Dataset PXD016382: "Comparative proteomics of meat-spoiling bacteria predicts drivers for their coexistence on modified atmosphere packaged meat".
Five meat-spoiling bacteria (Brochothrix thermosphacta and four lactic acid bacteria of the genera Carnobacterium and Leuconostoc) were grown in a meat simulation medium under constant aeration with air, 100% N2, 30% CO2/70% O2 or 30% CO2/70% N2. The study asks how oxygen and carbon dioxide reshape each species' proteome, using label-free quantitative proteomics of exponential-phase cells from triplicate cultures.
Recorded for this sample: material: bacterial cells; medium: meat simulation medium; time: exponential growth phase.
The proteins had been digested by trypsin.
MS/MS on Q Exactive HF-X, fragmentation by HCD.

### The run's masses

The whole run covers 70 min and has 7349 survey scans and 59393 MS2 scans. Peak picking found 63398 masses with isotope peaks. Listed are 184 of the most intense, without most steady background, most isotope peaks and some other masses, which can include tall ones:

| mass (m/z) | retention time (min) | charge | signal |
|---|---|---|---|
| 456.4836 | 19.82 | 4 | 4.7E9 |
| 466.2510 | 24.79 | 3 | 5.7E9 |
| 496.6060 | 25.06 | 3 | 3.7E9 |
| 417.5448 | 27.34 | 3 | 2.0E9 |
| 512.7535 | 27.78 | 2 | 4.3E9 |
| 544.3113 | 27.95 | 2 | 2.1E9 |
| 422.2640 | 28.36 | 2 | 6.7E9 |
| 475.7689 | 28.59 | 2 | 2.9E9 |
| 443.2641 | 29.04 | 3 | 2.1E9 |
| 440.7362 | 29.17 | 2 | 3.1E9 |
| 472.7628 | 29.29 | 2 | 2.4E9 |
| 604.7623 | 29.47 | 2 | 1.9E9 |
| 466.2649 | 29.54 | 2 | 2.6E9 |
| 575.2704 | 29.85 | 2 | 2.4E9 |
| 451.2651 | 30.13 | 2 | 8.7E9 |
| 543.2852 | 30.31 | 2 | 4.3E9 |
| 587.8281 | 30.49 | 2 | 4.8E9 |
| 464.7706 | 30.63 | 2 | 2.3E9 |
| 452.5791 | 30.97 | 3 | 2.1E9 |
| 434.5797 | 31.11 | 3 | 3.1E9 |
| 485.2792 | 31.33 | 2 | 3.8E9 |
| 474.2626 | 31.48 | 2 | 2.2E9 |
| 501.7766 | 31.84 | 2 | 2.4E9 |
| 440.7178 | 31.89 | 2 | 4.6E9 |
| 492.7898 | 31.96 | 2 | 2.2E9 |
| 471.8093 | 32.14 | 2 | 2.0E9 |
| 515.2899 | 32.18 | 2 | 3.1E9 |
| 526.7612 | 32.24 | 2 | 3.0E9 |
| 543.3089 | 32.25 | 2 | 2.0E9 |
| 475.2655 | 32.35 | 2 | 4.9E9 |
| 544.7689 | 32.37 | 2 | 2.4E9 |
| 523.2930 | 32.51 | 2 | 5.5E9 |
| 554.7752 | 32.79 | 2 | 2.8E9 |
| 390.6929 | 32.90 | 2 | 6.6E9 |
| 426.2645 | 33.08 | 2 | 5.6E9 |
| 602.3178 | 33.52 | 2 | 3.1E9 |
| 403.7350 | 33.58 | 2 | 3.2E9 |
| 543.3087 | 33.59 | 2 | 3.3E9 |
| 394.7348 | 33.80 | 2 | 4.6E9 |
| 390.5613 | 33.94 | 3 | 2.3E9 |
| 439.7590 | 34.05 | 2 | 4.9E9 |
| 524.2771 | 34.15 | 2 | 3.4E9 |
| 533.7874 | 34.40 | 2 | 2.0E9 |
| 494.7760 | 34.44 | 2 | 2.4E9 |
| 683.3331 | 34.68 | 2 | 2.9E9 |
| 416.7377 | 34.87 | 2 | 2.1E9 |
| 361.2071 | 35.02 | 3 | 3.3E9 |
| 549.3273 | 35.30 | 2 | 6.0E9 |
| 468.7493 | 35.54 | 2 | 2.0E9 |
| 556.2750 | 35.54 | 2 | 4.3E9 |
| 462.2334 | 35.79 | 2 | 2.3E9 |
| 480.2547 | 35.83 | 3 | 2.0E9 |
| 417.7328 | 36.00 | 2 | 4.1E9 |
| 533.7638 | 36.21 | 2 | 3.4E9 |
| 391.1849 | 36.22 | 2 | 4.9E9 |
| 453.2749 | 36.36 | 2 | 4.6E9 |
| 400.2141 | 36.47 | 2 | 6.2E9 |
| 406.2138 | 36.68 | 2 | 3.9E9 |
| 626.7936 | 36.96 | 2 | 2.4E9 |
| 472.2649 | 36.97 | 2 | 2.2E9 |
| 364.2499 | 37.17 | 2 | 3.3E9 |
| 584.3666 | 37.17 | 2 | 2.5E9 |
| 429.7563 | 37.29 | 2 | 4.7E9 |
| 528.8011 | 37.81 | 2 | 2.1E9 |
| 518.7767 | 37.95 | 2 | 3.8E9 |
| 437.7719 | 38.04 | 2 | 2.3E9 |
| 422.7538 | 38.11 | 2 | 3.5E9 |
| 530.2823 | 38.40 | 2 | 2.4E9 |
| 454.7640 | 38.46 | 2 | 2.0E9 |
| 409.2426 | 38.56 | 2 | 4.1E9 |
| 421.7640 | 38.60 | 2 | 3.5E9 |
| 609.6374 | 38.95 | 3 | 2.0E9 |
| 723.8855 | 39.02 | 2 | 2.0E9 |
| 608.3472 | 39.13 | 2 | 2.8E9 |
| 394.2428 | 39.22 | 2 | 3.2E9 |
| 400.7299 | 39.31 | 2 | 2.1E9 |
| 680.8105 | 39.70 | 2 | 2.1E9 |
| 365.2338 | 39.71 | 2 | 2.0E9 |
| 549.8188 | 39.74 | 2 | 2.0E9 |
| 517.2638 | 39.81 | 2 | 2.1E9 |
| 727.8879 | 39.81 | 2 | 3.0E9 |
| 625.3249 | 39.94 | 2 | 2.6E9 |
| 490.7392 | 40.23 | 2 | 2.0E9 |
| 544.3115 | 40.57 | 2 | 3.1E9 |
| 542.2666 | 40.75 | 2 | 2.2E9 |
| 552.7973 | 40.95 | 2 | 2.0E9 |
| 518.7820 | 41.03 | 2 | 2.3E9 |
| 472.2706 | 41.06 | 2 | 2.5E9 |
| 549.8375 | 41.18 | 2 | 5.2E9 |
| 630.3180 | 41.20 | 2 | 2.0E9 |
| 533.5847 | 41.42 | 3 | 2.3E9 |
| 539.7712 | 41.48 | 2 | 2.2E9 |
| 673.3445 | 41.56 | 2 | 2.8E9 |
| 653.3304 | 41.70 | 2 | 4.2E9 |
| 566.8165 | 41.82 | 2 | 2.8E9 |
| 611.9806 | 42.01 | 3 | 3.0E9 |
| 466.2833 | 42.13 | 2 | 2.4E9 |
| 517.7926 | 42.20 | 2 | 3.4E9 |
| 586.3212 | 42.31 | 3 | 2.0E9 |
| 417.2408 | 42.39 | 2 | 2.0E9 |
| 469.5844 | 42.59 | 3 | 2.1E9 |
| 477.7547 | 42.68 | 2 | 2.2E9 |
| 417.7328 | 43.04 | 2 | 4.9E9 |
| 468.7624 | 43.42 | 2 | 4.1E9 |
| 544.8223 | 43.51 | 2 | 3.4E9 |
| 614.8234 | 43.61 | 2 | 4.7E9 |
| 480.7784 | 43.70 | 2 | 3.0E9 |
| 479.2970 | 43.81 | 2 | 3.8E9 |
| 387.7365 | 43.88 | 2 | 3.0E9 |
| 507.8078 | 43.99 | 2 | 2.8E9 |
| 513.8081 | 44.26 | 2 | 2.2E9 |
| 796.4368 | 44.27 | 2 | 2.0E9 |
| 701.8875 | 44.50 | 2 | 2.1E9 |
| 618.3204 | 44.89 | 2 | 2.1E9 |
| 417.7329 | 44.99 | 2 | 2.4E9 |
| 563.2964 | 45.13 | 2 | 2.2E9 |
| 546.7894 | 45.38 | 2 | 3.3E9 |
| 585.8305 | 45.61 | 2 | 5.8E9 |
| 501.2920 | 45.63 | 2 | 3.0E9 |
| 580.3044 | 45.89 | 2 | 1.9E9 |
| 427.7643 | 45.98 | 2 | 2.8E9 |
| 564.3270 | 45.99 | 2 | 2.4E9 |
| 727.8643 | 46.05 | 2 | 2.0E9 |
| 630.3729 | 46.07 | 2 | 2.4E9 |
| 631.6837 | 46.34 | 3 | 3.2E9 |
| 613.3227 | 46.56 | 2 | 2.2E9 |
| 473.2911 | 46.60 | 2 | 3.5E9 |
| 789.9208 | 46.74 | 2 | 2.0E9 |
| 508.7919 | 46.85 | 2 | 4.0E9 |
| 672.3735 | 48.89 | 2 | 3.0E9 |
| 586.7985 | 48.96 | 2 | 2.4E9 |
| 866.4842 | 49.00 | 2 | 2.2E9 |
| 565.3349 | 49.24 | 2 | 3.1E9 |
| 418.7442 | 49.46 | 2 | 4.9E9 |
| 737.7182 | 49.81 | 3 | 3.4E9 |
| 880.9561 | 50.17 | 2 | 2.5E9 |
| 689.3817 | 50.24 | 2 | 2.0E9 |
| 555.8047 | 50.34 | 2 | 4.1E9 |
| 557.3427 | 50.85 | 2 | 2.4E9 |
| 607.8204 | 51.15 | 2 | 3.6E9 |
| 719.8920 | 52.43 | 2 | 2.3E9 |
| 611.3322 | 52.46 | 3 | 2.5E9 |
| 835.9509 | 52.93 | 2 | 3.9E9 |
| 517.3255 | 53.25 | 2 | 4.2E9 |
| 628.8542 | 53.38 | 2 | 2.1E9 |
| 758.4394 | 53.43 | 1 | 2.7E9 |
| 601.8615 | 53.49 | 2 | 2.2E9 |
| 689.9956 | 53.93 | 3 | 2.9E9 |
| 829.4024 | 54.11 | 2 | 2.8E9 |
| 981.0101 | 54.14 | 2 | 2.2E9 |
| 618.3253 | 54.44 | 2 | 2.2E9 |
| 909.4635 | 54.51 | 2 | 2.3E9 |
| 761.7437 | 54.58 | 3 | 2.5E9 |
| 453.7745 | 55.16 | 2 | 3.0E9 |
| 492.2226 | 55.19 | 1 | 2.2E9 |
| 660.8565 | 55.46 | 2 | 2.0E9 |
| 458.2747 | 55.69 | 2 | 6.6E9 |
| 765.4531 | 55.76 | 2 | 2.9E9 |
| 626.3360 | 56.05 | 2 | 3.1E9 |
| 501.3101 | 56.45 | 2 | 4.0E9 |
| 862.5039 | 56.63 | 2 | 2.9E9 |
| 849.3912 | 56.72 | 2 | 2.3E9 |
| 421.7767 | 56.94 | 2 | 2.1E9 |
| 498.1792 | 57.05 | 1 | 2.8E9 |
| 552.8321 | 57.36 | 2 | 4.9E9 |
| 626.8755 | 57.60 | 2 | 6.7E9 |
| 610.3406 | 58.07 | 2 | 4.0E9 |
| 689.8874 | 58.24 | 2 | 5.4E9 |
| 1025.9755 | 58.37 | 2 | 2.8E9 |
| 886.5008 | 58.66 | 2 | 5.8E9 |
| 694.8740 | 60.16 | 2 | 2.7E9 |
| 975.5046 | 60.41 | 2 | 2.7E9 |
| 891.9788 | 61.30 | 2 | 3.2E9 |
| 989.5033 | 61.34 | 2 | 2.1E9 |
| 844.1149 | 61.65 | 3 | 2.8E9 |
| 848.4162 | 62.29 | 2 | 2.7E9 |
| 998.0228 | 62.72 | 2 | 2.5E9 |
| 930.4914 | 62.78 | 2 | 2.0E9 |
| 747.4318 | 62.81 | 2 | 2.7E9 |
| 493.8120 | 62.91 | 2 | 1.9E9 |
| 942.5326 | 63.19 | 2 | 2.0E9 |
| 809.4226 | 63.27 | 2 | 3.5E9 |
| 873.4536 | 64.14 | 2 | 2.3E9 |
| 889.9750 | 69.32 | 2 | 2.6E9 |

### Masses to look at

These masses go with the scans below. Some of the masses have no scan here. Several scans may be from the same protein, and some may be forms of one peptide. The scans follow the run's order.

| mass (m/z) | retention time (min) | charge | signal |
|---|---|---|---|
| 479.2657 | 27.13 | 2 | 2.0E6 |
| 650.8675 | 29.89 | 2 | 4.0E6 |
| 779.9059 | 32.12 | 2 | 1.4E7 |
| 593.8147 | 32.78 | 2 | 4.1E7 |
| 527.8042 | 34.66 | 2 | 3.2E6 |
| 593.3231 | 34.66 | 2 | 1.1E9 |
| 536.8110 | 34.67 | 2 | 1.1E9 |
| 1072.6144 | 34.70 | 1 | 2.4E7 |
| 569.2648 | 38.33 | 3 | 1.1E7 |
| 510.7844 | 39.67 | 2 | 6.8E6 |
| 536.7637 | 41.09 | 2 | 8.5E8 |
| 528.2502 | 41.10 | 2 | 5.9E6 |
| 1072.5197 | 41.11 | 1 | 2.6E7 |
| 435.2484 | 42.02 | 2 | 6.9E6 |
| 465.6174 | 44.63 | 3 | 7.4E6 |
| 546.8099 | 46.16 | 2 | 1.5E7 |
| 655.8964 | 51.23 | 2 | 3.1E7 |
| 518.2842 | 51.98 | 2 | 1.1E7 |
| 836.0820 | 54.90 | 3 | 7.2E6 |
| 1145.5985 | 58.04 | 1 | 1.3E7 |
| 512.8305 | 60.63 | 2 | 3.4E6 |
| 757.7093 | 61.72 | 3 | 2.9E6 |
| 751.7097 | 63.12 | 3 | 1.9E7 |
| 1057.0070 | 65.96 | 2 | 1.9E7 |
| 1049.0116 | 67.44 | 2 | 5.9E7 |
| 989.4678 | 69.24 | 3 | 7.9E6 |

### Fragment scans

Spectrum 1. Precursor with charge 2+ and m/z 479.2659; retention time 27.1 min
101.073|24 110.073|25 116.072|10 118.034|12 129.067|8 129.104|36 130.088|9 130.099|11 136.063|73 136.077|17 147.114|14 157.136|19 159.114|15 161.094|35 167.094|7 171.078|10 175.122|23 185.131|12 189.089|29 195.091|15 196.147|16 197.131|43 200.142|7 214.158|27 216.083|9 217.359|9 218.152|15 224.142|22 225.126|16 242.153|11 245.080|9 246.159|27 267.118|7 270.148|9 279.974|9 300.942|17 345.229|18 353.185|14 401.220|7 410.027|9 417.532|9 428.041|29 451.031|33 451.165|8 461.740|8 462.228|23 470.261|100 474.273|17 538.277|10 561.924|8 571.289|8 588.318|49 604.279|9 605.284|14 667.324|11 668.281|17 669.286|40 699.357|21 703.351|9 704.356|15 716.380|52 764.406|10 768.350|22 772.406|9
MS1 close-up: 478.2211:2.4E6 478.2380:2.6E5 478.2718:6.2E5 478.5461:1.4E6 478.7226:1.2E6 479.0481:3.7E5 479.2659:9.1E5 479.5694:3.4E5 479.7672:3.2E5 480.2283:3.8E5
First choice: QLQNEVAR
Match confidence: 0.99
Assignments: 470.261 (prec-H2O^2+), 716.380 (y6), 588.318 (y5), 246.159 (y2), 214.158 (a2), 101.073 (a1), 175.122 (y1), 224.142 (b2-H2O), 699.357 (y6-NH3), 345.229 (y3), 474.273 (y4), 225.126 (b2-NH3), 353.185 (b3-NH3), 242.153 (b2), 571.289 (y5-NH3)

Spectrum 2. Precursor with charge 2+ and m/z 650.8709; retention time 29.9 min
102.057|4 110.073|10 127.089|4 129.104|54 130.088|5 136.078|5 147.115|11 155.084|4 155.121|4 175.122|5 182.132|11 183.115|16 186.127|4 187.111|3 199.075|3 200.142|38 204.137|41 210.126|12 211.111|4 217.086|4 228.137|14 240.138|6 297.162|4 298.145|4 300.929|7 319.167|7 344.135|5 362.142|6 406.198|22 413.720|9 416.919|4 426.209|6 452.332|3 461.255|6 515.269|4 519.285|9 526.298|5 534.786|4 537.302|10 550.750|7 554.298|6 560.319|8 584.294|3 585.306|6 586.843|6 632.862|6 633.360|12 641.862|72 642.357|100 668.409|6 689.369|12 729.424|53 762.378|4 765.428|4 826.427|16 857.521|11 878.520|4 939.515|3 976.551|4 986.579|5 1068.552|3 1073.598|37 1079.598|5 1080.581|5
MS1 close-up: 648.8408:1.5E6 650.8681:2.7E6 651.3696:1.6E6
First choice: QVSEKPIISDGK
Match confidence: 0.99
Assignments: 642.357 (prec-NH3^2+), 641.862 (prec-H2O^2+), 129.104 (y1-H2O), 729.424 (y7), 204.137 (y2), 200.142 (a2), 1073.598 (y10), 406.198 (y4), 228.137 (b2), 210.126 (b2-H2O), 857.521 (y8), 147.115 (y1), 537.302 (y10^2+), 519.285 (y5), 319.167 (y3), 554.298 (b5-H2O), 586.843 (y11^2+), 130.088 (y1-NH3), 1080.581 (b10-NH3), 186.127 (y2-H2O), 298.145 (b3-NH3), 102.057 (immonium E), 217.086 (SE internal), 765.428 (b7-NH3), 211.111 (b2-NH3), 297.162 (b3-H2O), 452.332 (KPII internal), 187.111 (y2-NH3), 199.075 (SE-H2O internal)

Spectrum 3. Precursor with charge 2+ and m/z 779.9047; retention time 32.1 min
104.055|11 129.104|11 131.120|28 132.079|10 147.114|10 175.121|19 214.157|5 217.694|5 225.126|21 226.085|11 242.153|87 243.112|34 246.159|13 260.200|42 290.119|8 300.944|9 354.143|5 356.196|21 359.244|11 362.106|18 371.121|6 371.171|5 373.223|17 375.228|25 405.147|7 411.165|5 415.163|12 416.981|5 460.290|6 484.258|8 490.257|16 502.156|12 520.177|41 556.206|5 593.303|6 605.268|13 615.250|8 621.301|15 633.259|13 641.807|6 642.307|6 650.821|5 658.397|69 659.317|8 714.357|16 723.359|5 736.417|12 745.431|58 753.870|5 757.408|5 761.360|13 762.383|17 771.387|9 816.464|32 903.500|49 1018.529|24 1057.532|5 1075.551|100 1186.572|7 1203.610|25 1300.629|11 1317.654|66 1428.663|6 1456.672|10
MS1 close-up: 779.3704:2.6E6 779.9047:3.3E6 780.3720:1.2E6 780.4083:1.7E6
First choice: IQNQGDSASPTTLAR
Match confidence: 0.99
Assignments: 1075.551 (y11), 242.153 (b2), 658.397 (y6), 1317.654 (y13), 745.431 (y7), 903.500 (y9), 243.112 (QN internal), 816.464 (y8), 1203.610 (y12), 1018.529 (y10), 356.196 (b3), 225.126 (b2-NH3), 175.121 (y1), 714.357 (y14-H2O^2+), 246.159 (y2), 415.163 (NQGD internal), 359.244 (y3), 1300.629 (y13-NH3), 771.387 (prec-NH3^2+), 484.258 (b4), 1186.572 (y12-NH3), 460.290 (y4), 593.303 (y12-H2O^2+), 371.171 (QNQ internal), 1057.532 (y11-H2O), 650.821 (y13-NH3^2+), 723.359 (y14^2+), 214.157 (a2)

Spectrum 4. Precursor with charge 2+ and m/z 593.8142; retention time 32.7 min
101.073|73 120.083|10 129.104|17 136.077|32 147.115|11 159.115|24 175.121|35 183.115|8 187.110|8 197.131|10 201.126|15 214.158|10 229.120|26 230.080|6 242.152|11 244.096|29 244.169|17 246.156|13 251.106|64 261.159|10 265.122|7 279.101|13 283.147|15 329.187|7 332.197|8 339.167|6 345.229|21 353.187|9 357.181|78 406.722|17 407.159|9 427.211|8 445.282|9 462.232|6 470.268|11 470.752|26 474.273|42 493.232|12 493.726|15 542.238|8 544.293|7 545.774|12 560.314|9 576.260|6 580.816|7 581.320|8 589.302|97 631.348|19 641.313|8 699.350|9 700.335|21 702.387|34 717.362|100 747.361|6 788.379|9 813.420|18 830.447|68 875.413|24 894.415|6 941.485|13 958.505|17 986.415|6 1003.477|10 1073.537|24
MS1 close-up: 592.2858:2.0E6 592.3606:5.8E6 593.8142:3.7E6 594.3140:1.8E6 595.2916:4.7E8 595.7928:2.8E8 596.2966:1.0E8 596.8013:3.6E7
Against scan 1, this peptide measures about 229.10 Da heavier. The peaks in common include that scan's y1, y2, y3 and y4.
First choice: IDQLQN[+0.9840]EVAR
Match confidence: 0.99
Assignments: 717.362 (y6), 589.302 (y5), 357.181 (b3), 101.073 (immonium Q), 830.447 (y7), 474.273 (y4), 175.121 (y1), 244.096 (DQ internal), 470.752 (y8-H2O^2+), 229.120 (b2), 1073.537 (y9), 700.335 (y6-NH3), 345.229 (y3), 813.420 (y7-NH3), 406.722 (y7-H2O^2+), 958.505 (y8), 201.126 (a2), 941.485 (y8-NH3), 246.156 (y2), 470.268 (b4), 242.152 (QL internal), 214.158 (QL-CO internal), 699.350 (y6-H2O), 329.187 (a3), 339.167 (b3-H2O)

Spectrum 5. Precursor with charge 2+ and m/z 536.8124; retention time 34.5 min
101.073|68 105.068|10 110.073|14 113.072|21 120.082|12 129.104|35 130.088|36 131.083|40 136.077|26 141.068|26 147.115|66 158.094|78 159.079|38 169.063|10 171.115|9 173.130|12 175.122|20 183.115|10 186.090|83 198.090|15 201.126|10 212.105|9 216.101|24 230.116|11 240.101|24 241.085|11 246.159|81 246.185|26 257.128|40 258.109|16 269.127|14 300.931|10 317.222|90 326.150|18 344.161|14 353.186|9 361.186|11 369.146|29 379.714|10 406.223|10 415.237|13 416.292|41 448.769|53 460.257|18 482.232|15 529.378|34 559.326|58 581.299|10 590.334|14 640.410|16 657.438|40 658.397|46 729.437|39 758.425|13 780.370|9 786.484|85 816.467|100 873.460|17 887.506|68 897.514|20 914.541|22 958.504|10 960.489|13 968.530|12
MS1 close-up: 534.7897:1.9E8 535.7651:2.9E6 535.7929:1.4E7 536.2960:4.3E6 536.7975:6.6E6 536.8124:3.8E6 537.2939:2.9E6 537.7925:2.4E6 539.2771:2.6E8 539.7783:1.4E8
First choice: ASQEQLVAVK
Match confidence: 0.99
Assignments: 317.222 (y3), 786.484 (y7), 101.073 (immonium Q), 147.115 (y1), 448.769 (y8-H2O^2+), 416.292 (y4), 657.438 (y6), 131.083 (a2), 159.079 (b2), 130.088 (y1-NH3), 129.104 (y1-H2O), 529.378 (y5), 246.185 (y2), 141.068 (b2-H2O), 914.541 (y8), 897.514 (y8-NH3), 640.410 (y6-NH3), 269.127 (b3-H2O)
Probable co-eluting peptide: NAASAVVVDAR/2 at m/z 536.80, with 175.122 (y1), 186.090 (b2), 246.159 (y2), 257.128 (b3), 344.161 (b4), 361.186 (y3), 460.257 (y4), 559.326 (y5), 658.397 (y6), 729.437 (y7), 816.467 (y8), 887.506 (y9)

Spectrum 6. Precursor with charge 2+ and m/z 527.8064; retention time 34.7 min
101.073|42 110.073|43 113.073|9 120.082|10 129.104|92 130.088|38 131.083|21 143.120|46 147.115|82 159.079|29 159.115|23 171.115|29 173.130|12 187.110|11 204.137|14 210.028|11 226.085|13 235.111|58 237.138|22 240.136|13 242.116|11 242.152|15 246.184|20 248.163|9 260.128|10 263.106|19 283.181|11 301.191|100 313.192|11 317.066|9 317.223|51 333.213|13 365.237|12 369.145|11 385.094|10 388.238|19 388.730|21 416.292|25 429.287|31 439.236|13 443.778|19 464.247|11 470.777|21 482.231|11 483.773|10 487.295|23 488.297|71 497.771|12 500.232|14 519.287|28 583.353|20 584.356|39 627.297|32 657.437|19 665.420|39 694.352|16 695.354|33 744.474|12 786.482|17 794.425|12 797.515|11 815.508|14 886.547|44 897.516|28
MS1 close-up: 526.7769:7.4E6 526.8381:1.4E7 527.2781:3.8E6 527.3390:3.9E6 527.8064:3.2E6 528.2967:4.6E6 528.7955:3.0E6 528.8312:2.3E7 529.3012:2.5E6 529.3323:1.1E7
Compared with scan 5, this peptide measures about 18.01 Da lighter. The peaks in common include that scan's y1, y2, y3, y4, y6 and y7.
First choice: AS[-18.0106]QEQLVAVK
Match confidence: 0.85
Other candidates: something else (0.15)
Assignments: 129.104 (y1-H2O), 147.115 (y1), 317.223 (y3), 101.073 (immonium Q), 130.088 (y1-NH3), 897.516 (y8-NH3), 519.287 (prec-NH3^2+), 416.292 (y4), 246.184 (y2), 657.437 (y6), 786.482 (y7), 483.773 (y9-NH3^2+), 113.073 (a2)

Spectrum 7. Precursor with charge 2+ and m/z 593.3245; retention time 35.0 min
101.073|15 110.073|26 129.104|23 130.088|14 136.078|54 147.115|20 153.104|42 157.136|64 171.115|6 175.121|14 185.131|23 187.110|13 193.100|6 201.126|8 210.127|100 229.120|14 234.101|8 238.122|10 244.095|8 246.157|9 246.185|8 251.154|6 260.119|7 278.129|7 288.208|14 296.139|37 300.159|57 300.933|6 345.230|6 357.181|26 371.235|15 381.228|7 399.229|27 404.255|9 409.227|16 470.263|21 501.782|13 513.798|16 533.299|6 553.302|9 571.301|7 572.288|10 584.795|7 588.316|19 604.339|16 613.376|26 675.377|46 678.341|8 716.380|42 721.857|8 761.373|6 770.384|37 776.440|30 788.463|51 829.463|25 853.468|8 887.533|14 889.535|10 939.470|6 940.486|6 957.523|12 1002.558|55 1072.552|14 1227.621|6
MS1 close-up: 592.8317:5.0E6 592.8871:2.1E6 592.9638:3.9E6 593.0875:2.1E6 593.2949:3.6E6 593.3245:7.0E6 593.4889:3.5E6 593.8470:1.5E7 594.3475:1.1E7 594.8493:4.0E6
Against scan 4, this peptide measures about 0.98 Da lighter. The peaks in common include scan 4's b2, b3, b4, y1, y2 and y3. Shifted by that mass: scan 4's y5 to 588.316, y6 to 716.380, y7 to 829.463, y8 to 957.523, y9 to 1072.552.
First choice: IDQLQNEVAR
Match confidence: 0.99
Assignments: 716.380 (y6), 357.181 (b3), 829.463 (y7), 470.263 (b4), 588.316 (y5), 101.073 (immonium Q), 229.120 (b2), 1072.552 (y9), 175.121 (y1), 957.523 (y8), 246.157 (y2), 201.126 (a2), 345.230 (y3), 940.486 (b8)
Probable co-eluting peptide: GTHIYPGVNVK/2 at m/z 592.83, with 147.115 (y1), 246.185 (y2), 296.139 (b3), 409.227 (b4), 572.288 (b5), 613.376 (y6), 776.440 (y7)

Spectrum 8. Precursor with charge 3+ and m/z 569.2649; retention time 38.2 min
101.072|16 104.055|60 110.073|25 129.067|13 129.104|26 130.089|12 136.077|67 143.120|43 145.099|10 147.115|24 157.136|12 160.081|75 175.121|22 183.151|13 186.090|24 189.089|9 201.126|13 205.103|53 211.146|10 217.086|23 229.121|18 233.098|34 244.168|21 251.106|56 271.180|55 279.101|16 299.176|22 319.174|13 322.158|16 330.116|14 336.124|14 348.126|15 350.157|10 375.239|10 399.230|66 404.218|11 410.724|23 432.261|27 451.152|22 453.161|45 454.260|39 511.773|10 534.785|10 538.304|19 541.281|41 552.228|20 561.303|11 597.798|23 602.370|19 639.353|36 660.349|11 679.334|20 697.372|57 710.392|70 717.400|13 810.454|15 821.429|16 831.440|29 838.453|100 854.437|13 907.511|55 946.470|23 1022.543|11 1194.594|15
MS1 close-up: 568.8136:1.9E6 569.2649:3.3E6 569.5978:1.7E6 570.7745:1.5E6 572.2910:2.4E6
First choice: unidentified

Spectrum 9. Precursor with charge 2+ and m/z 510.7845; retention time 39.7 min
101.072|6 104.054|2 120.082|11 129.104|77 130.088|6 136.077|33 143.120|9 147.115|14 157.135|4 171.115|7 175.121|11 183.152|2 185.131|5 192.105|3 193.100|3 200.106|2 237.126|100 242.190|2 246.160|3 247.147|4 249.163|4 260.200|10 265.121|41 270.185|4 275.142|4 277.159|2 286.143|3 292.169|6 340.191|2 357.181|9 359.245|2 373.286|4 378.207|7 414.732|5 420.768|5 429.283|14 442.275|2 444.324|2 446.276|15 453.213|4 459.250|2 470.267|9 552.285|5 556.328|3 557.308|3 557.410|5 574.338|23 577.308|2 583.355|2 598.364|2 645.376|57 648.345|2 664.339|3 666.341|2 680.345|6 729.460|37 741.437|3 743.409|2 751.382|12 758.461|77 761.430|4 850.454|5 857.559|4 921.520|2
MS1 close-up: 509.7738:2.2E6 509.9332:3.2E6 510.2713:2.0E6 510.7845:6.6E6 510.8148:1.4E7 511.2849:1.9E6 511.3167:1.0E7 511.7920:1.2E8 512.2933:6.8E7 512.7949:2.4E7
First choice: GLVAQVYDR
Match confidence: 0.90
Assignments: 136.077 (immonium Y), 751.382 (y6), 175.121 (y1), 143.120 (a2), 171.115 (b2), 101.072 (immonium Q), 680.345 (y5), 552.285 (y4), 850.454 (y7), 270.185 (b3), 453.213 (y3), 242.190 (a3)

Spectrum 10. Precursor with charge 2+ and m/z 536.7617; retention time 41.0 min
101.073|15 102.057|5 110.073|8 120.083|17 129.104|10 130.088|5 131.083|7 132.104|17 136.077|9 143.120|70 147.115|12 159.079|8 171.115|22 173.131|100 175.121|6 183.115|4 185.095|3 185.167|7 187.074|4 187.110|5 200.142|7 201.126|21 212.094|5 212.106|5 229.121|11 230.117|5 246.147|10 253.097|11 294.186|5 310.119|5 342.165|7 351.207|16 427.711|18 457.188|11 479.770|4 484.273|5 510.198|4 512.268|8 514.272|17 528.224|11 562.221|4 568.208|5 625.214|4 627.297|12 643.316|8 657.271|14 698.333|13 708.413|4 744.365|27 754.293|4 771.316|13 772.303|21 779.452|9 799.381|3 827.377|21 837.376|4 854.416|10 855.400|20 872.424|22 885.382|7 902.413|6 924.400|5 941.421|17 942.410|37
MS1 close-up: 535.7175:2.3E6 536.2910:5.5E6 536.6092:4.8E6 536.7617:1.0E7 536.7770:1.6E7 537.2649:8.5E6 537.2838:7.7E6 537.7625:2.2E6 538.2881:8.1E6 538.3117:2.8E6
First choice: AVFGHDAENI
Match confidence: 0.99
Assignments: 143.120 (a2), 171.115 (b2), 827.377 (b8), 120.083 (immonium F), 132.104 (y1), 941.421 (b9), 698.333 (b7), 627.297 (b6), 457.188 (FGHD internal), 229.121 (y2-NH3), 246.147 (y2), 512.268 (b5), 110.073 (immonium H), 885.382 (y8-NH3), 902.413 (y8), 484.273 (a5), 102.057 (immonium E), 310.119 (GHD internal), 924.400 (b9-NH3), 799.381 (a8)
Probable co-eluting peptide: SLQTEYGFK/2 at m/z 536.78, with 147.115 (y1), 201.126 (b2), 294.186 (y2), 351.207 (y3), 514.272 (y4), 643.316 (y5), 744.365 (y6), 872.424 (y7)

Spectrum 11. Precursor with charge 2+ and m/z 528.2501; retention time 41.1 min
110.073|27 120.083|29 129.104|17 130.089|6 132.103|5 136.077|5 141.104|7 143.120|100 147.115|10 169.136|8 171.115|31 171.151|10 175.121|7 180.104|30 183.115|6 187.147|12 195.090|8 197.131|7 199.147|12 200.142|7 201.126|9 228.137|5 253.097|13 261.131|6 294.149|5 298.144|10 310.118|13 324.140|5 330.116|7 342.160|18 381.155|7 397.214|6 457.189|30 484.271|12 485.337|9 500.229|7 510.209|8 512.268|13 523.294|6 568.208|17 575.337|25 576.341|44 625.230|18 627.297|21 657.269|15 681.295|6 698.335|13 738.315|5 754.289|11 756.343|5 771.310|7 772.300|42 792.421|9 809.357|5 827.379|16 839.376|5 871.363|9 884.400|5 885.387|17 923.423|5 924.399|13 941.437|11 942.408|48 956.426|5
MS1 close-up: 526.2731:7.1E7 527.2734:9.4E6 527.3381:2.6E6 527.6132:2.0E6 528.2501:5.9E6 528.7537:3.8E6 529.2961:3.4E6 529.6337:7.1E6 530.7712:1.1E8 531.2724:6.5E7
Relative to scan 10, the neutral mass is about 17.02 Da lighter. The peaks in common include scan 10's b2, b5, b6, b7, b8 and y1. Shifted by that mass: that scan's b9 to 924.399, y8 to 885.387.
First choice: AVFGHDAEN[-17.0265]I
Match confidence: 0.90
Assignments: 143.120 (a2), 171.115 (b2), 457.189 (FGHD internal), 120.083 (immonium F), 110.073 (immonium H), 627.297 (b6), 342.160 (FGH internal), 885.387 (y8), 827.379 (b8), 924.399 (b9), 512.268 (b5), 698.335 (b7), 310.118 (GHD internal), 484.271 (a5), 381.155 (GHDA internal), 681.295 (y6), 132.103 (y1), 738.315 (y7)

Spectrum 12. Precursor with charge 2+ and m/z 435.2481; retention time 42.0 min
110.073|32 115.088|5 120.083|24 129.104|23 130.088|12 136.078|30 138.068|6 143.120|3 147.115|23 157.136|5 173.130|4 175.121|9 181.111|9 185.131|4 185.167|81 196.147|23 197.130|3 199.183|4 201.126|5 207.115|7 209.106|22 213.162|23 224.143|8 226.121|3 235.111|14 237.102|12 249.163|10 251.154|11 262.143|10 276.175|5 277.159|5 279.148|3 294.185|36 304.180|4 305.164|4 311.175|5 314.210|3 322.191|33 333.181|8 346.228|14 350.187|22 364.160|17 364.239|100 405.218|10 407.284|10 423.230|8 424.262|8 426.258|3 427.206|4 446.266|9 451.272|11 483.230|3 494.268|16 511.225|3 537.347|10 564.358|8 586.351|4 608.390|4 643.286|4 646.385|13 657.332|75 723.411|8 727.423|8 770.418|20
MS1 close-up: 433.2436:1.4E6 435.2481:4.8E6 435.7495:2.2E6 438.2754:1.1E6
First choice: VLYAEFK
Match confidence: 0.98
Assignments: 185.167 (a2), 657.332 (y5), 294.185 (y2), 136.078 (immonium Y), 120.083 (immonium F), 129.104 (y1-H2O), 213.162 (b2), 147.115 (y1), 770.418 (y6), 494.268 (y4), 130.088 (y1-NH3), 405.218 (y3-H2O), 423.230 (y3), 277.159 (y2-NH3), 276.175 (y2-H2O), 511.225 (YAEF internal)

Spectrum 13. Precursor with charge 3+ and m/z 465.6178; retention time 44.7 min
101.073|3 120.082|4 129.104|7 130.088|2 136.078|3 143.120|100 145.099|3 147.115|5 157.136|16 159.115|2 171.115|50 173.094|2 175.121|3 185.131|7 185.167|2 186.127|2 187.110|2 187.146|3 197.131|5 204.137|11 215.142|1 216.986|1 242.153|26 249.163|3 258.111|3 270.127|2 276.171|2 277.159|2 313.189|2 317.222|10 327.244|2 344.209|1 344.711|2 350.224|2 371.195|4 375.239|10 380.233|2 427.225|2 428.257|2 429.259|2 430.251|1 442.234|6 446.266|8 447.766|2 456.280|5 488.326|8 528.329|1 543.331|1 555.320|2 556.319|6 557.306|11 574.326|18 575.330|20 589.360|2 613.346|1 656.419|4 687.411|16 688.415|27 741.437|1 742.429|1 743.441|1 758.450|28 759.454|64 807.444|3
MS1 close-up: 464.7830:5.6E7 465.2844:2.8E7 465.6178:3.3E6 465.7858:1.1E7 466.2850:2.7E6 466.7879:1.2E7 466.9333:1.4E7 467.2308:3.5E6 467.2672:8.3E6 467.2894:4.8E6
First choice: VLHLTENVIVTR isolated at M+1
Match confidence: 0.75
Other candidates: something else (0.25)
Assignments: 375.239 (y3), 488.326 (y4), 807.444 (b7), 175.121 (y1), 185.167 (a2), 276.171 (y2), 350.224 (b3)

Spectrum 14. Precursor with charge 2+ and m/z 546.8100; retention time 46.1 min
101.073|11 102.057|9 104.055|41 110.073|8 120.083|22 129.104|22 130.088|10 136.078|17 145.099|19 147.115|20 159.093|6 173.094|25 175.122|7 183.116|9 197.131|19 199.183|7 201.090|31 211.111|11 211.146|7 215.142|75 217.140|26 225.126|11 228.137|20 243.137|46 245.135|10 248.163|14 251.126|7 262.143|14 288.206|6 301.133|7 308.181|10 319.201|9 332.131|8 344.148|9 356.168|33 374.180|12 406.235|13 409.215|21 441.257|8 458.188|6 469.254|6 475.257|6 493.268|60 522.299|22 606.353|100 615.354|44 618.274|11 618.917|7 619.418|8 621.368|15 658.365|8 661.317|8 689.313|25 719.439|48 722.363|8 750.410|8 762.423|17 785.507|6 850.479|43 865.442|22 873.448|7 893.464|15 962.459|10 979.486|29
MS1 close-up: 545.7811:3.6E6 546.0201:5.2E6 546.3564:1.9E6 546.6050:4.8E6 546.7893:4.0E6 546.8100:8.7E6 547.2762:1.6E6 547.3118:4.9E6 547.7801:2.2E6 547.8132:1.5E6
First choice: ELMIISSATK
Match confidence: 0.99
Assignments: 606.353 (y6), 215.142 (a2), 493.268 (y5), 719.439 (y7), 243.137 (b2), 850.479 (y8), 104.055 (immonium M), 356.168 (b3-H2O), 217.140 (LM-CO internal), 173.094 (AT internal), 129.104 (y1-H2O), 147.115 (y1), 145.099 (AT-CO internal), 248.163 (y2), 406.235 (y4), 374.180 (b3), 225.126 (b2-H2O), 245.135 (LM internal), 130.088 (y1-NH3), 102.057 (a1), 319.201 (y3), 475.257 (y5-H2O), 469.254 (b4-H2O)
Probable co-eluting peptide: INDEVLFDK/2 at m/z 546.79, with 228.137 (b2), 262.143 (y2), 409.215 (y3), 522.299 (y4), 621.368 (y5), 750.410 (y6), 865.442 (y7), 979.486 (y8)

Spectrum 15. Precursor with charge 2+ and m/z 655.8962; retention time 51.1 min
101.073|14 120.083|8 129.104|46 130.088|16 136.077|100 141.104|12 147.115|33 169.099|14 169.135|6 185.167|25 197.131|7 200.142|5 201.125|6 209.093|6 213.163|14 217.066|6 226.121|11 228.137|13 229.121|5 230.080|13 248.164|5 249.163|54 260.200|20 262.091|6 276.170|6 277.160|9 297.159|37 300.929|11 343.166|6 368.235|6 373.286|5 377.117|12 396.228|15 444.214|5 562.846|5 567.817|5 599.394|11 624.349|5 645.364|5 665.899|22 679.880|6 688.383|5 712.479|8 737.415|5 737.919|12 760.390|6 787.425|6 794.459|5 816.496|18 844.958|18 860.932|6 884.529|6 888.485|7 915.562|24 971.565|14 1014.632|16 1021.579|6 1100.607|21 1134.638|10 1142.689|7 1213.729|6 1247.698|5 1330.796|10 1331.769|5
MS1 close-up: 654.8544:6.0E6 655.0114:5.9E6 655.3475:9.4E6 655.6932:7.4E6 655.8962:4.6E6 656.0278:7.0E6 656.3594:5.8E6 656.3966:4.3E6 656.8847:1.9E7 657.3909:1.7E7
First choice: PAQVVTNLDLIK
Match confidence: 0.99
Assignments: 129.104 (y1-H2O), 297.159 (b3), 147.115 (y1), 915.562 (y8), 260.200 (y2), 816.496 (y7), 130.088 (y1-NH3), 1014.632 (y9), 396.228 (b4), 101.073 (immonium Q), 169.099 (b2), 141.104 (a2), 1142.689 (y10), 368.235 (a4), 1213.729 (y11), 343.166 (NLD internal), 444.214 (TNLD internal), 562.846 (y10-H2O^2+), 373.286 (y3)

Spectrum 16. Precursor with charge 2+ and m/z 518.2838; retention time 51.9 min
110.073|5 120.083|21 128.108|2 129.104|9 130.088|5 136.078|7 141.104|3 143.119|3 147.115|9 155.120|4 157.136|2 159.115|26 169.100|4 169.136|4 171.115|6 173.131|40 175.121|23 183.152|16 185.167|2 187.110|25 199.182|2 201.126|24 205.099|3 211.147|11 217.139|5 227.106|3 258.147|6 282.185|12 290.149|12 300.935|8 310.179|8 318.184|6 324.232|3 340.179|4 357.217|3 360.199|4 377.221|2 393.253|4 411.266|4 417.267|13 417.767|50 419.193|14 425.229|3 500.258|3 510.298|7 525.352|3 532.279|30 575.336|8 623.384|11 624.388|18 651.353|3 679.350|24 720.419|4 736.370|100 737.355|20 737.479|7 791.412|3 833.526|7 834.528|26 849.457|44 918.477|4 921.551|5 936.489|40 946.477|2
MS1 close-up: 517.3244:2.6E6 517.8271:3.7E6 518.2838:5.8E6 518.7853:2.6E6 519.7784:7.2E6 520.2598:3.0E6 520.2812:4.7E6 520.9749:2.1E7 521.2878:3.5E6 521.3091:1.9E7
First choice: VSLGFLEDR
Match confidence: 0.99
Assignments: 736.370 (y6), 849.457 (y7), 936.489 (y8), 532.279 (y4), 159.115 (a2), 187.110 (b2), 679.350 (y5), 175.121 (y1), 120.083 (immonium F), 419.193 (y3), 290.149 (y2), 282.185 (b3-H2O), 171.115 (LG internal), 258.147 (SLG internal), 318.184 (LGF internal), 340.179 (y5^2+), 169.100 (b2-H2O), 918.477 (y8-H2O), 205.099 (GF internal), 357.217 (b4), 143.119 (LG-CO internal), 425.229 (y7^2+)
Probable co-eluting peptide: LSPLLSIYK/2 at m/z 517.32, with 147.115 (y1), 201.126 (b2), 310.179 (y2), 411.266 (b4), 510.298 (y4), 623.384 (y5), 833.526 (y7)

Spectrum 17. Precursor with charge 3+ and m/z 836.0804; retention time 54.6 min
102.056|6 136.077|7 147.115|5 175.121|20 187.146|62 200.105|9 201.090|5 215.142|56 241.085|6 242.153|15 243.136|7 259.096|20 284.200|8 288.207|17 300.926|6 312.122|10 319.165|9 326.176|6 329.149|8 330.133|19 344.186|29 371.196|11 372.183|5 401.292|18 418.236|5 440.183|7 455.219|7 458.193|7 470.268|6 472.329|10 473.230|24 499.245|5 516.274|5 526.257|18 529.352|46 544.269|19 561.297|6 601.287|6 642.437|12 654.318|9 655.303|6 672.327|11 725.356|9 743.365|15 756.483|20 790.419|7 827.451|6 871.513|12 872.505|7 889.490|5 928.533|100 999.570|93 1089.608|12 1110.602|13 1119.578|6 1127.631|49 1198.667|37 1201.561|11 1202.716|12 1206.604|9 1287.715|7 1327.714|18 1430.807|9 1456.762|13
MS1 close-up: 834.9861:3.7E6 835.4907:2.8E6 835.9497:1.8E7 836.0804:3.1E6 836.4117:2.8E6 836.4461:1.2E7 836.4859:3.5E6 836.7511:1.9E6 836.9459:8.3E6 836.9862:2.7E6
First choice: unknown

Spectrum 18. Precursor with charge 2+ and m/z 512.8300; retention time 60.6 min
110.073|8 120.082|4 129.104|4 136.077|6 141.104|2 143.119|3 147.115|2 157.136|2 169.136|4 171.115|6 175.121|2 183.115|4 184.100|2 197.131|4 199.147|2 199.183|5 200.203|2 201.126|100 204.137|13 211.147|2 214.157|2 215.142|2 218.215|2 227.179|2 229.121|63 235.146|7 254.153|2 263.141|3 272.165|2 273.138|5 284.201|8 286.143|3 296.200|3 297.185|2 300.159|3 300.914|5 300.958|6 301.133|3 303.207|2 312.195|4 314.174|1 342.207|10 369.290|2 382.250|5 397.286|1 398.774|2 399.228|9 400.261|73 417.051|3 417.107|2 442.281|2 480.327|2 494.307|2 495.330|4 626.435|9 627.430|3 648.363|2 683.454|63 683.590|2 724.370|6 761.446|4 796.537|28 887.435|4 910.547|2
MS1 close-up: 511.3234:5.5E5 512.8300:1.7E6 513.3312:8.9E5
First choice: DLLGILPVGK
Match confidence: 0.99
Assignments: 201.126 (a2), 400.261 (y4), 683.454 (y7), 229.121 (b2), 796.537 (y8), 204.137 (y2), 342.207 (b3), 626.435 (y6), 399.228 (b4), 284.201 (LLG internal), 171.115 (LG internal), 382.250 (y4-H2O), 199.183 (LL-CO internal), 169.136 (PV-CO internal), 197.131 (PV internal), 129.104 (y1-H2O), 143.119 (LG-CO internal), 211.147 (LP internal), 303.207 (y3), 398.774 (y8^2+), 494.307 (b5-H2O), 227.179 (LL internal), 254.153 (PVG internal), 147.115 (y1), 397.286 (LLGI internal)

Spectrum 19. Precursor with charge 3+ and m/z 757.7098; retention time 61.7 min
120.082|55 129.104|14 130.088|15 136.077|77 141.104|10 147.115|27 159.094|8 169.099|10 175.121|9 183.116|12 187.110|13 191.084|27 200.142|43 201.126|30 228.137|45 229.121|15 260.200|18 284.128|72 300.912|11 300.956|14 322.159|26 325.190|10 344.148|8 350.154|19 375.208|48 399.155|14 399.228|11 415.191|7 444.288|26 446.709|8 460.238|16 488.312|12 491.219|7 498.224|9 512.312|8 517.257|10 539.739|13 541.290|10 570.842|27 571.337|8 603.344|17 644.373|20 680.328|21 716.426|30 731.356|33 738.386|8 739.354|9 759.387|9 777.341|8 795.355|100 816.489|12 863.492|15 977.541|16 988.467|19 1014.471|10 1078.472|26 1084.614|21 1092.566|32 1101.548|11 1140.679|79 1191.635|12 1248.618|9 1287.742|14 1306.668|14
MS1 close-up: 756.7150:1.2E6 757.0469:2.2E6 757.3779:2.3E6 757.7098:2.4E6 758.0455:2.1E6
First choice: RM[+15.9949]GVGYDPADVDNFLDDIIK isolated at M+2
Match confidence: 0.99
Assignments: 795.355 (b7), 136.077 (immonium Y), 284.128 (DPA internal), 120.082 (immonium F), 375.208 (NFL internal), 731.356 (b7-CH4SO), 1092.566 (y9), 716.426 (y6), 147.115 (y1), 1078.472 (b10), 680.328 (b6), 260.200 (y2), 603.344 (y5), 977.541 (y8), 460.238 (b4), 863.492 (y7), 130.088 (y1-NH3), 399.155 (DPAD internal), 1306.668 (y11), 129.104 (y1-H2O), 539.739 (b10^2+), 1191.635 (y10), 488.312 (y4), 1014.471 (b10-CH4SO), 517.257 (b5), 498.224 (PADVD internal), 446.709 (b8^2+), 344.148 (b3-NH3), 777.341 (b14^2+), 491.219 (FLDD internal)

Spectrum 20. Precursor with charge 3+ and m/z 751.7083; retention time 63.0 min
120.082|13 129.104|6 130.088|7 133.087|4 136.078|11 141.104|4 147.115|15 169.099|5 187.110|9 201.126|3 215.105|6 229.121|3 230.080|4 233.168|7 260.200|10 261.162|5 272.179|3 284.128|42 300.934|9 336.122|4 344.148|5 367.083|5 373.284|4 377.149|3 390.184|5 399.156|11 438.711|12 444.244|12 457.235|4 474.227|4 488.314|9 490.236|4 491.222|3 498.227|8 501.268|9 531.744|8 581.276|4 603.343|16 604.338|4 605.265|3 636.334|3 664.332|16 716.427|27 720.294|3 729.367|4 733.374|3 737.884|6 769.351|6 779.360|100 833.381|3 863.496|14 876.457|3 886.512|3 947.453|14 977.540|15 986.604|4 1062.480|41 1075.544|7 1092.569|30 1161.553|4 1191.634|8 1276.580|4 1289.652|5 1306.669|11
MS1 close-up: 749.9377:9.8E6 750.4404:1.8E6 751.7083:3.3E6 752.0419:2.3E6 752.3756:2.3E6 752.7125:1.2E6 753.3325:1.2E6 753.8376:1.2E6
First choice: RMGVGYDPADVDNFLDDIIK
Match confidence: 0.99
Assignments: 779.360 (b7), 284.128 (DPA internal), 1062.480 (b10), 1092.569 (y9), 716.427 (y6), 603.343 (y5), 664.332 (b6), 977.540 (y8), 147.115 (y1), 863.496 (y7), 947.453 (b9), 120.082 (immonium F), 444.244 (b4), 438.711 (b8^2+), 136.078 (immonium Y), 1306.669 (y11), 399.156 (DPAD internal), 260.200 (y2), 501.268 (b5), 187.110 (DV-CO internal), 488.314 (y4), 498.227 (PADVD internal), 531.744 (b10^2+), 1191.634 (y10), 130.088 (y1-NH3), 1075.544 (y9-NH3), 233.168 (FL-CO internal), 129.104 (y1-H2O), 769.351 (b14^2+), 737.884 (y13^2+), 215.105 (DV internal), 390.184 (b7^2+), 344.148 (LDD internal), 169.099 (PA internal), 1289.652 (y11-NH3), 261.162 (FL internal), 1161.553 (b11), 373.284 (y3), 581.276 (b11^2+), 490.236 (DNFL internal), 729.367 (y13-NH3^2+), 474.227 (b9^2+), 336.122 (GYD internal), 457.235 (LDDI internal), 141.104 (PA-CO internal), 230.080 (DN internal), 1276.580 (b12), 201.126 (LD-CO internal), 636.334 (a6), 229.121 (LD internal), 491.222 (FLDD internal), 377.149 (DNF internal)

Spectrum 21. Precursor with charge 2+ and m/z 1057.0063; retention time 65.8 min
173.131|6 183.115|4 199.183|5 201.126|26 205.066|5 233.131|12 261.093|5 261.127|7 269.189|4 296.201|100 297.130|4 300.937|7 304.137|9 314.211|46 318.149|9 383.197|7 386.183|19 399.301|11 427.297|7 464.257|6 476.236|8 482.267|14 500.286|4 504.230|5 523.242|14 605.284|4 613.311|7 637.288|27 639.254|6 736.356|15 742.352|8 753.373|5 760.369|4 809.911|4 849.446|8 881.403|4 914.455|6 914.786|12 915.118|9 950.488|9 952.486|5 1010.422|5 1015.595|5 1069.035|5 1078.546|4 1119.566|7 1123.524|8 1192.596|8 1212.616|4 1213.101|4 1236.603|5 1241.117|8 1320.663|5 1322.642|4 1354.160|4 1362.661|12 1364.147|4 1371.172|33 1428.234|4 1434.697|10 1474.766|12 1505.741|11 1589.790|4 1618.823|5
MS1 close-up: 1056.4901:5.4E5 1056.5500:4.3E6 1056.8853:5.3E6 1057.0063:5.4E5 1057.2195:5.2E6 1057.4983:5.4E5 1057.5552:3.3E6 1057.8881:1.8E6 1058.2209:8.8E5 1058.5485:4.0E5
First choice: M[+15.9949]GVGYDPADVDNFLDDIIK
Match confidence: 0.60
Other candidates: something else (0.40)
Assignments: 1474.766 (y13), 304.137 (b3), 639.254 (b6), 205.066 (b2), 1589.790 (y14)

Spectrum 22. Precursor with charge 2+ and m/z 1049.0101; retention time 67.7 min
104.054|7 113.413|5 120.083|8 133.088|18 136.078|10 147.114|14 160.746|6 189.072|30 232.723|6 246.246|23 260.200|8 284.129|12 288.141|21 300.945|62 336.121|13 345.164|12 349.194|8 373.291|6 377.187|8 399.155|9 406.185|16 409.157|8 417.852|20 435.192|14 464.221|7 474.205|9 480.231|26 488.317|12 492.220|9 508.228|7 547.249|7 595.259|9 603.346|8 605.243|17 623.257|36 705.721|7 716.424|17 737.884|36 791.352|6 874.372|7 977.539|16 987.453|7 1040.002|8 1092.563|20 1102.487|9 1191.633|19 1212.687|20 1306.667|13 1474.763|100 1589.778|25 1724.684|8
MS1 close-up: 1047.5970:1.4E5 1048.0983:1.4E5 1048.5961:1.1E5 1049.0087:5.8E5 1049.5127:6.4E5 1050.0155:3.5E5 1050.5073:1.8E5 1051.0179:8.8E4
Relative to scan 20, the neutral mass is about 156.10 Da lighter. Recurring here: that scan's y4, y5, y6, y8, y9, y10, y11 and y13^2+. Shifted by that mass: scan 20's b4 to 288.141 (b3 here), b5 to 345.164 (b4 here), b6 to 508.228 (b5 here), b7 to 623.257 (b6 here), b9 to 791.352 (b8 here).
First choice: MGVGYDPADVDNFLDDIIK
Match confidence: 0.99
Assignments: 1474.763 (y13), 623.257 (b6), 737.884 (y13^2+), 189.072 (b2), 480.231 (a5), 1589.778 (y14), 288.141 (b3), 1092.563 (y9), 1191.633 (y10), 716.424 (y6), 605.243 (b6-H2O), 977.539 (y8), 147.114 (y1), 435.192 (VGYD internal), 336.121 (GYD internal), 1306.667 (y11), 345.164 (b4), 488.317 (y4), 284.129 (DPA internal), 136.078 (immonium Y), 399.155 (DPAD internal), 595.259 (a6), 603.346 (y5), 377.187 (GVGY internal), 1040.002 (prec-H2O^2+), 120.083 (immonium F), 260.200 (y2), 508.228 (b5), 104.054 (immonium M), 791.352 (b8), 373.291 (y3)

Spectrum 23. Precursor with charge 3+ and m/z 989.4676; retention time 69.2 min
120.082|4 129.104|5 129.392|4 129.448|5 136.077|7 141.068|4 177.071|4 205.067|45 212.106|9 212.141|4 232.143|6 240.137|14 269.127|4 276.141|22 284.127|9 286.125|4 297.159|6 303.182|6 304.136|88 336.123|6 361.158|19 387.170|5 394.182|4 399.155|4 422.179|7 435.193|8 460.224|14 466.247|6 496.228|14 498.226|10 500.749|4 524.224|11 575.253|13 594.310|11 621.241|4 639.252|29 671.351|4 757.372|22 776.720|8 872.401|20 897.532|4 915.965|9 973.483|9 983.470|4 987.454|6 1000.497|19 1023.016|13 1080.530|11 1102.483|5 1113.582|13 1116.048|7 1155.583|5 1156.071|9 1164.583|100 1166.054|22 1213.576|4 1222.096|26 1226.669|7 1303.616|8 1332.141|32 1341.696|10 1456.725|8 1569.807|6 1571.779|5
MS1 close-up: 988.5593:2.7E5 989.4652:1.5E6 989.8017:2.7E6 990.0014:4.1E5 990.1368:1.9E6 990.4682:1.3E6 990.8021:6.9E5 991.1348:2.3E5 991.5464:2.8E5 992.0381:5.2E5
First choice: M[+15.9949]GVGYDPADVDNFLDDIIKDYGAYAGR
Match confidence: 0.99
Assignments: 1164.583 (y21^2+), 304.136 (b3), 205.067 (b2), 1332.141 (y24^2+), 639.252 (b6), 1222.096 (y22^2+), 757.372 (y7), 276.141 (a3), 872.401 (y8), 361.158 (b4), 1000.497 (y9), 240.137 (b3-CH4SO), 496.228 (a5), 460.224 (b5-CH4SO), 1023.016 (y18^2+), 575.253 (b6-CH4SO), 1113.582 (y10), 1080.530 (y19^2+), 594.310 (y6), 524.224 (b5), 1341.696 (y12), 498.226 (PADVD internal), 973.483 (y17^2+), 1156.071 (y21-NH3^2+), 284.127 (DPA internal), 915.965 (y16^2+), 1456.725 (y13), 1303.616 (y23^2+), 435.193 (VGYD internal), 136.077 (immonium Y), 1226.669 (y11), 1116.048 (y20^2+), 232.143 (y2), 466.247 (y4), 336.123 (GYD internal), 297.159 (b4-CH4SO), 1569.807 (y14), 303.182 (y3), 177.071 (a2), 621.241 (b6-H2O), 1213.576 (y22-NH3^2+), 399.155 (DPAD internal), 983.470 (prec-H2O^3+), 671.351 (y12^2+), 286.125 (b3-H2O), 141.068 (b2-CH4SO), 120.082 (immonium F), 500.749 (y9^2+)

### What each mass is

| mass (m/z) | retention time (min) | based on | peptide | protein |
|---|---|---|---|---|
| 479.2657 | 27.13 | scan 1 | QLQNEVAR | Cell division protein GpsB, coordinates the switch between cylindrical and septal cell wall synthesis by re-localization of PBP1 (A0ABP2B4G4) |
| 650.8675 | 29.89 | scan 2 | QVSEKPIISDGK | Chromosome replication initiation protein dnaD (A0A9Q3SZS4) |
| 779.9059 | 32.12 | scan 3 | IQNQGDSASPTTLAR | Chromosome replication initiation protein dnaD (A0A9Q3SZS4) |
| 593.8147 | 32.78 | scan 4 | IDQLQN[+0.9840]EVAR | Cell division protein GpsB, coordinates the switch between cylindrical and septal cell wall synthesis by re-localization of PBP1 (A0ABP2B4G4) |
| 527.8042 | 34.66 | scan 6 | AS[-18.0106]QEQLVAVK | Cell division protein GpsB, coordinates the switch between cylindrical and septal cell wall synthesis by re-localization of PBP1 (A0ABP2B4G4) |
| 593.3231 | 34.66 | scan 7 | IDQLQNEVAR | Cell division protein GpsB, coordinates the switch between cylindrical and septal cell wall synthesis by re-localization of PBP1 (A0ABP2B4G4) |
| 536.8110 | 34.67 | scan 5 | ASQEQLVAVK | Cell division protein GpsB, coordinates the switch between cylindrical and septal cell wall synthesis by re-localization of PBP1 (A0ABP2B4G4) |
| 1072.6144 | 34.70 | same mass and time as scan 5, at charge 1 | ASQEQLVAVK | Cell division protein GpsB, coordinates the switch between cylindrical and septal cell wall synthesis by re-localization of PBP1 (A0ABP2B4G4) |
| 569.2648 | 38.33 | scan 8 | unassigned | - |
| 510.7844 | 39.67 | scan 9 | GLVAQVYDR | Uncharacterized protein (A0A9Q3XT40) |
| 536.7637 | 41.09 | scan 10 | AVFGHDAENI | Cell division protein GpsB, coordinates the switch between cylindrical and septal cell wall synthesis by re-localization of PBP1 (A0ABP2B4G4) |
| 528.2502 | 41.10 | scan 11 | AVFGHDAEN[-17.0265]I | Cell division protein GpsB, coordinates the switch between cylindrical and septal cell wall synthesis by re-localization of PBP1 (A0ABP2B4G4) |
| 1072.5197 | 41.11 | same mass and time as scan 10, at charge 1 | AVFGHDAENI | Cell division protein GpsB, coordinates the switch between cylindrical and septal cell wall synthesis by re-localization of PBP1 (A0ABP2B4G4) |
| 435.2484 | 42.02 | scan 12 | VLYAEFK | Uncharacterized protein (A0A9Q3XT40) |
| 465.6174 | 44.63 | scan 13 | VLHLTENVIVTR isolated at M+1 (uncertain) | Chromosome replication initiation protein dnaD (A0A9Q3SZS4), if the peptide is right |
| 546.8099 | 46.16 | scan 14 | ELMIISSATK | Chromosome replication initiation protein dnaD (A0A9Q3SZS4) |
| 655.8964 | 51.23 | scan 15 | PAQVVTNLDLIK | Cell division protein GpsB, coordinates the switch between cylindrical and septal cell wall synthesis by re-localization of PBP1 (A0ABP2B4G4) |
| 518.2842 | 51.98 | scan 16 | VSLGFLEDR | Uncharacterized protein (A0A9Q3XT40) |
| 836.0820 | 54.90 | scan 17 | unassigned | - |
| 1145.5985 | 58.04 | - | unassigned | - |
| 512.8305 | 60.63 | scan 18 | DLLGILPVGK | Uncharacterized protein (A0A9Q3XT40) |
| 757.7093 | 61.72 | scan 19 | RM[+15.9949]GVGYDPADVDNFLDDIIK isolated at M+2 | Cell division protein GpsB, coordinates the switch between cylindrical and septal cell wall synthesis by re-localization of PBP1 (A0ABP2B4G4) |
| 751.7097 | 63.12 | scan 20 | RMGVGYDPADVDNFLDDIIK | Cell division protein GpsB, coordinates the switch between cylindrical and septal cell wall synthesis by re-localization of PBP1 (A0ABP2B4G4) |
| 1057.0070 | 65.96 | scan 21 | M[+15.9949]GVGYDPADVDNFLDDIIK (uncertain) | Cell division protein GpsB, coordinates the switch between cylindrical and septal cell wall synthesis by re-localization of PBP1 (A0ABP2B4G4), if the peptide is right |
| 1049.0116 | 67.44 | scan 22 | MGVGYDPADVDNFLDDIIK | Cell division protein GpsB, coordinates the switch between cylindrical and septal cell wall synthesis by re-localization of PBP1 (A0ABP2B4G4) |
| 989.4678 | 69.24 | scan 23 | M[+15.9949]GVGYDPADVDNFLDDIIKDYGAYAGR | Cell division protein GpsB, coordinates the switch between cylindrical and septal cell wall synthesis by re-localization of PBP1 (A0ABP2B4G4) |

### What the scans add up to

- Scans 1, 4, 5, 6, 7, 10, 11, 15, 19, 20, 22 and 23: 8 peptides of Cell division protein GpsB, coordinates the switch between cylindrical and septal cell wall synthesis by re-localization of PBP1 (C122C_1836, A0ABP2B4G4). These scans cover residues 20-57, 64-73, 101-112 and 120-129 of its 129 residues. Scan 21 may belong here too.
- Scans 2, 3 and 14: 3 peptides of Chromosome replication initiation protein dnaD (C122C_0544, A0A9Q3SZS4). These scans cover residues 45-59, 79-88 and 107-118 of its 212 residues. Scan 13 may belong here too.
- Scans 9, 12, 16 and 18: 4 peptides of Uncharacterized protein (C122C_0534, A0A9Q3XT40). These scans cover residues 42-59 and 175-191 of its 228 residues.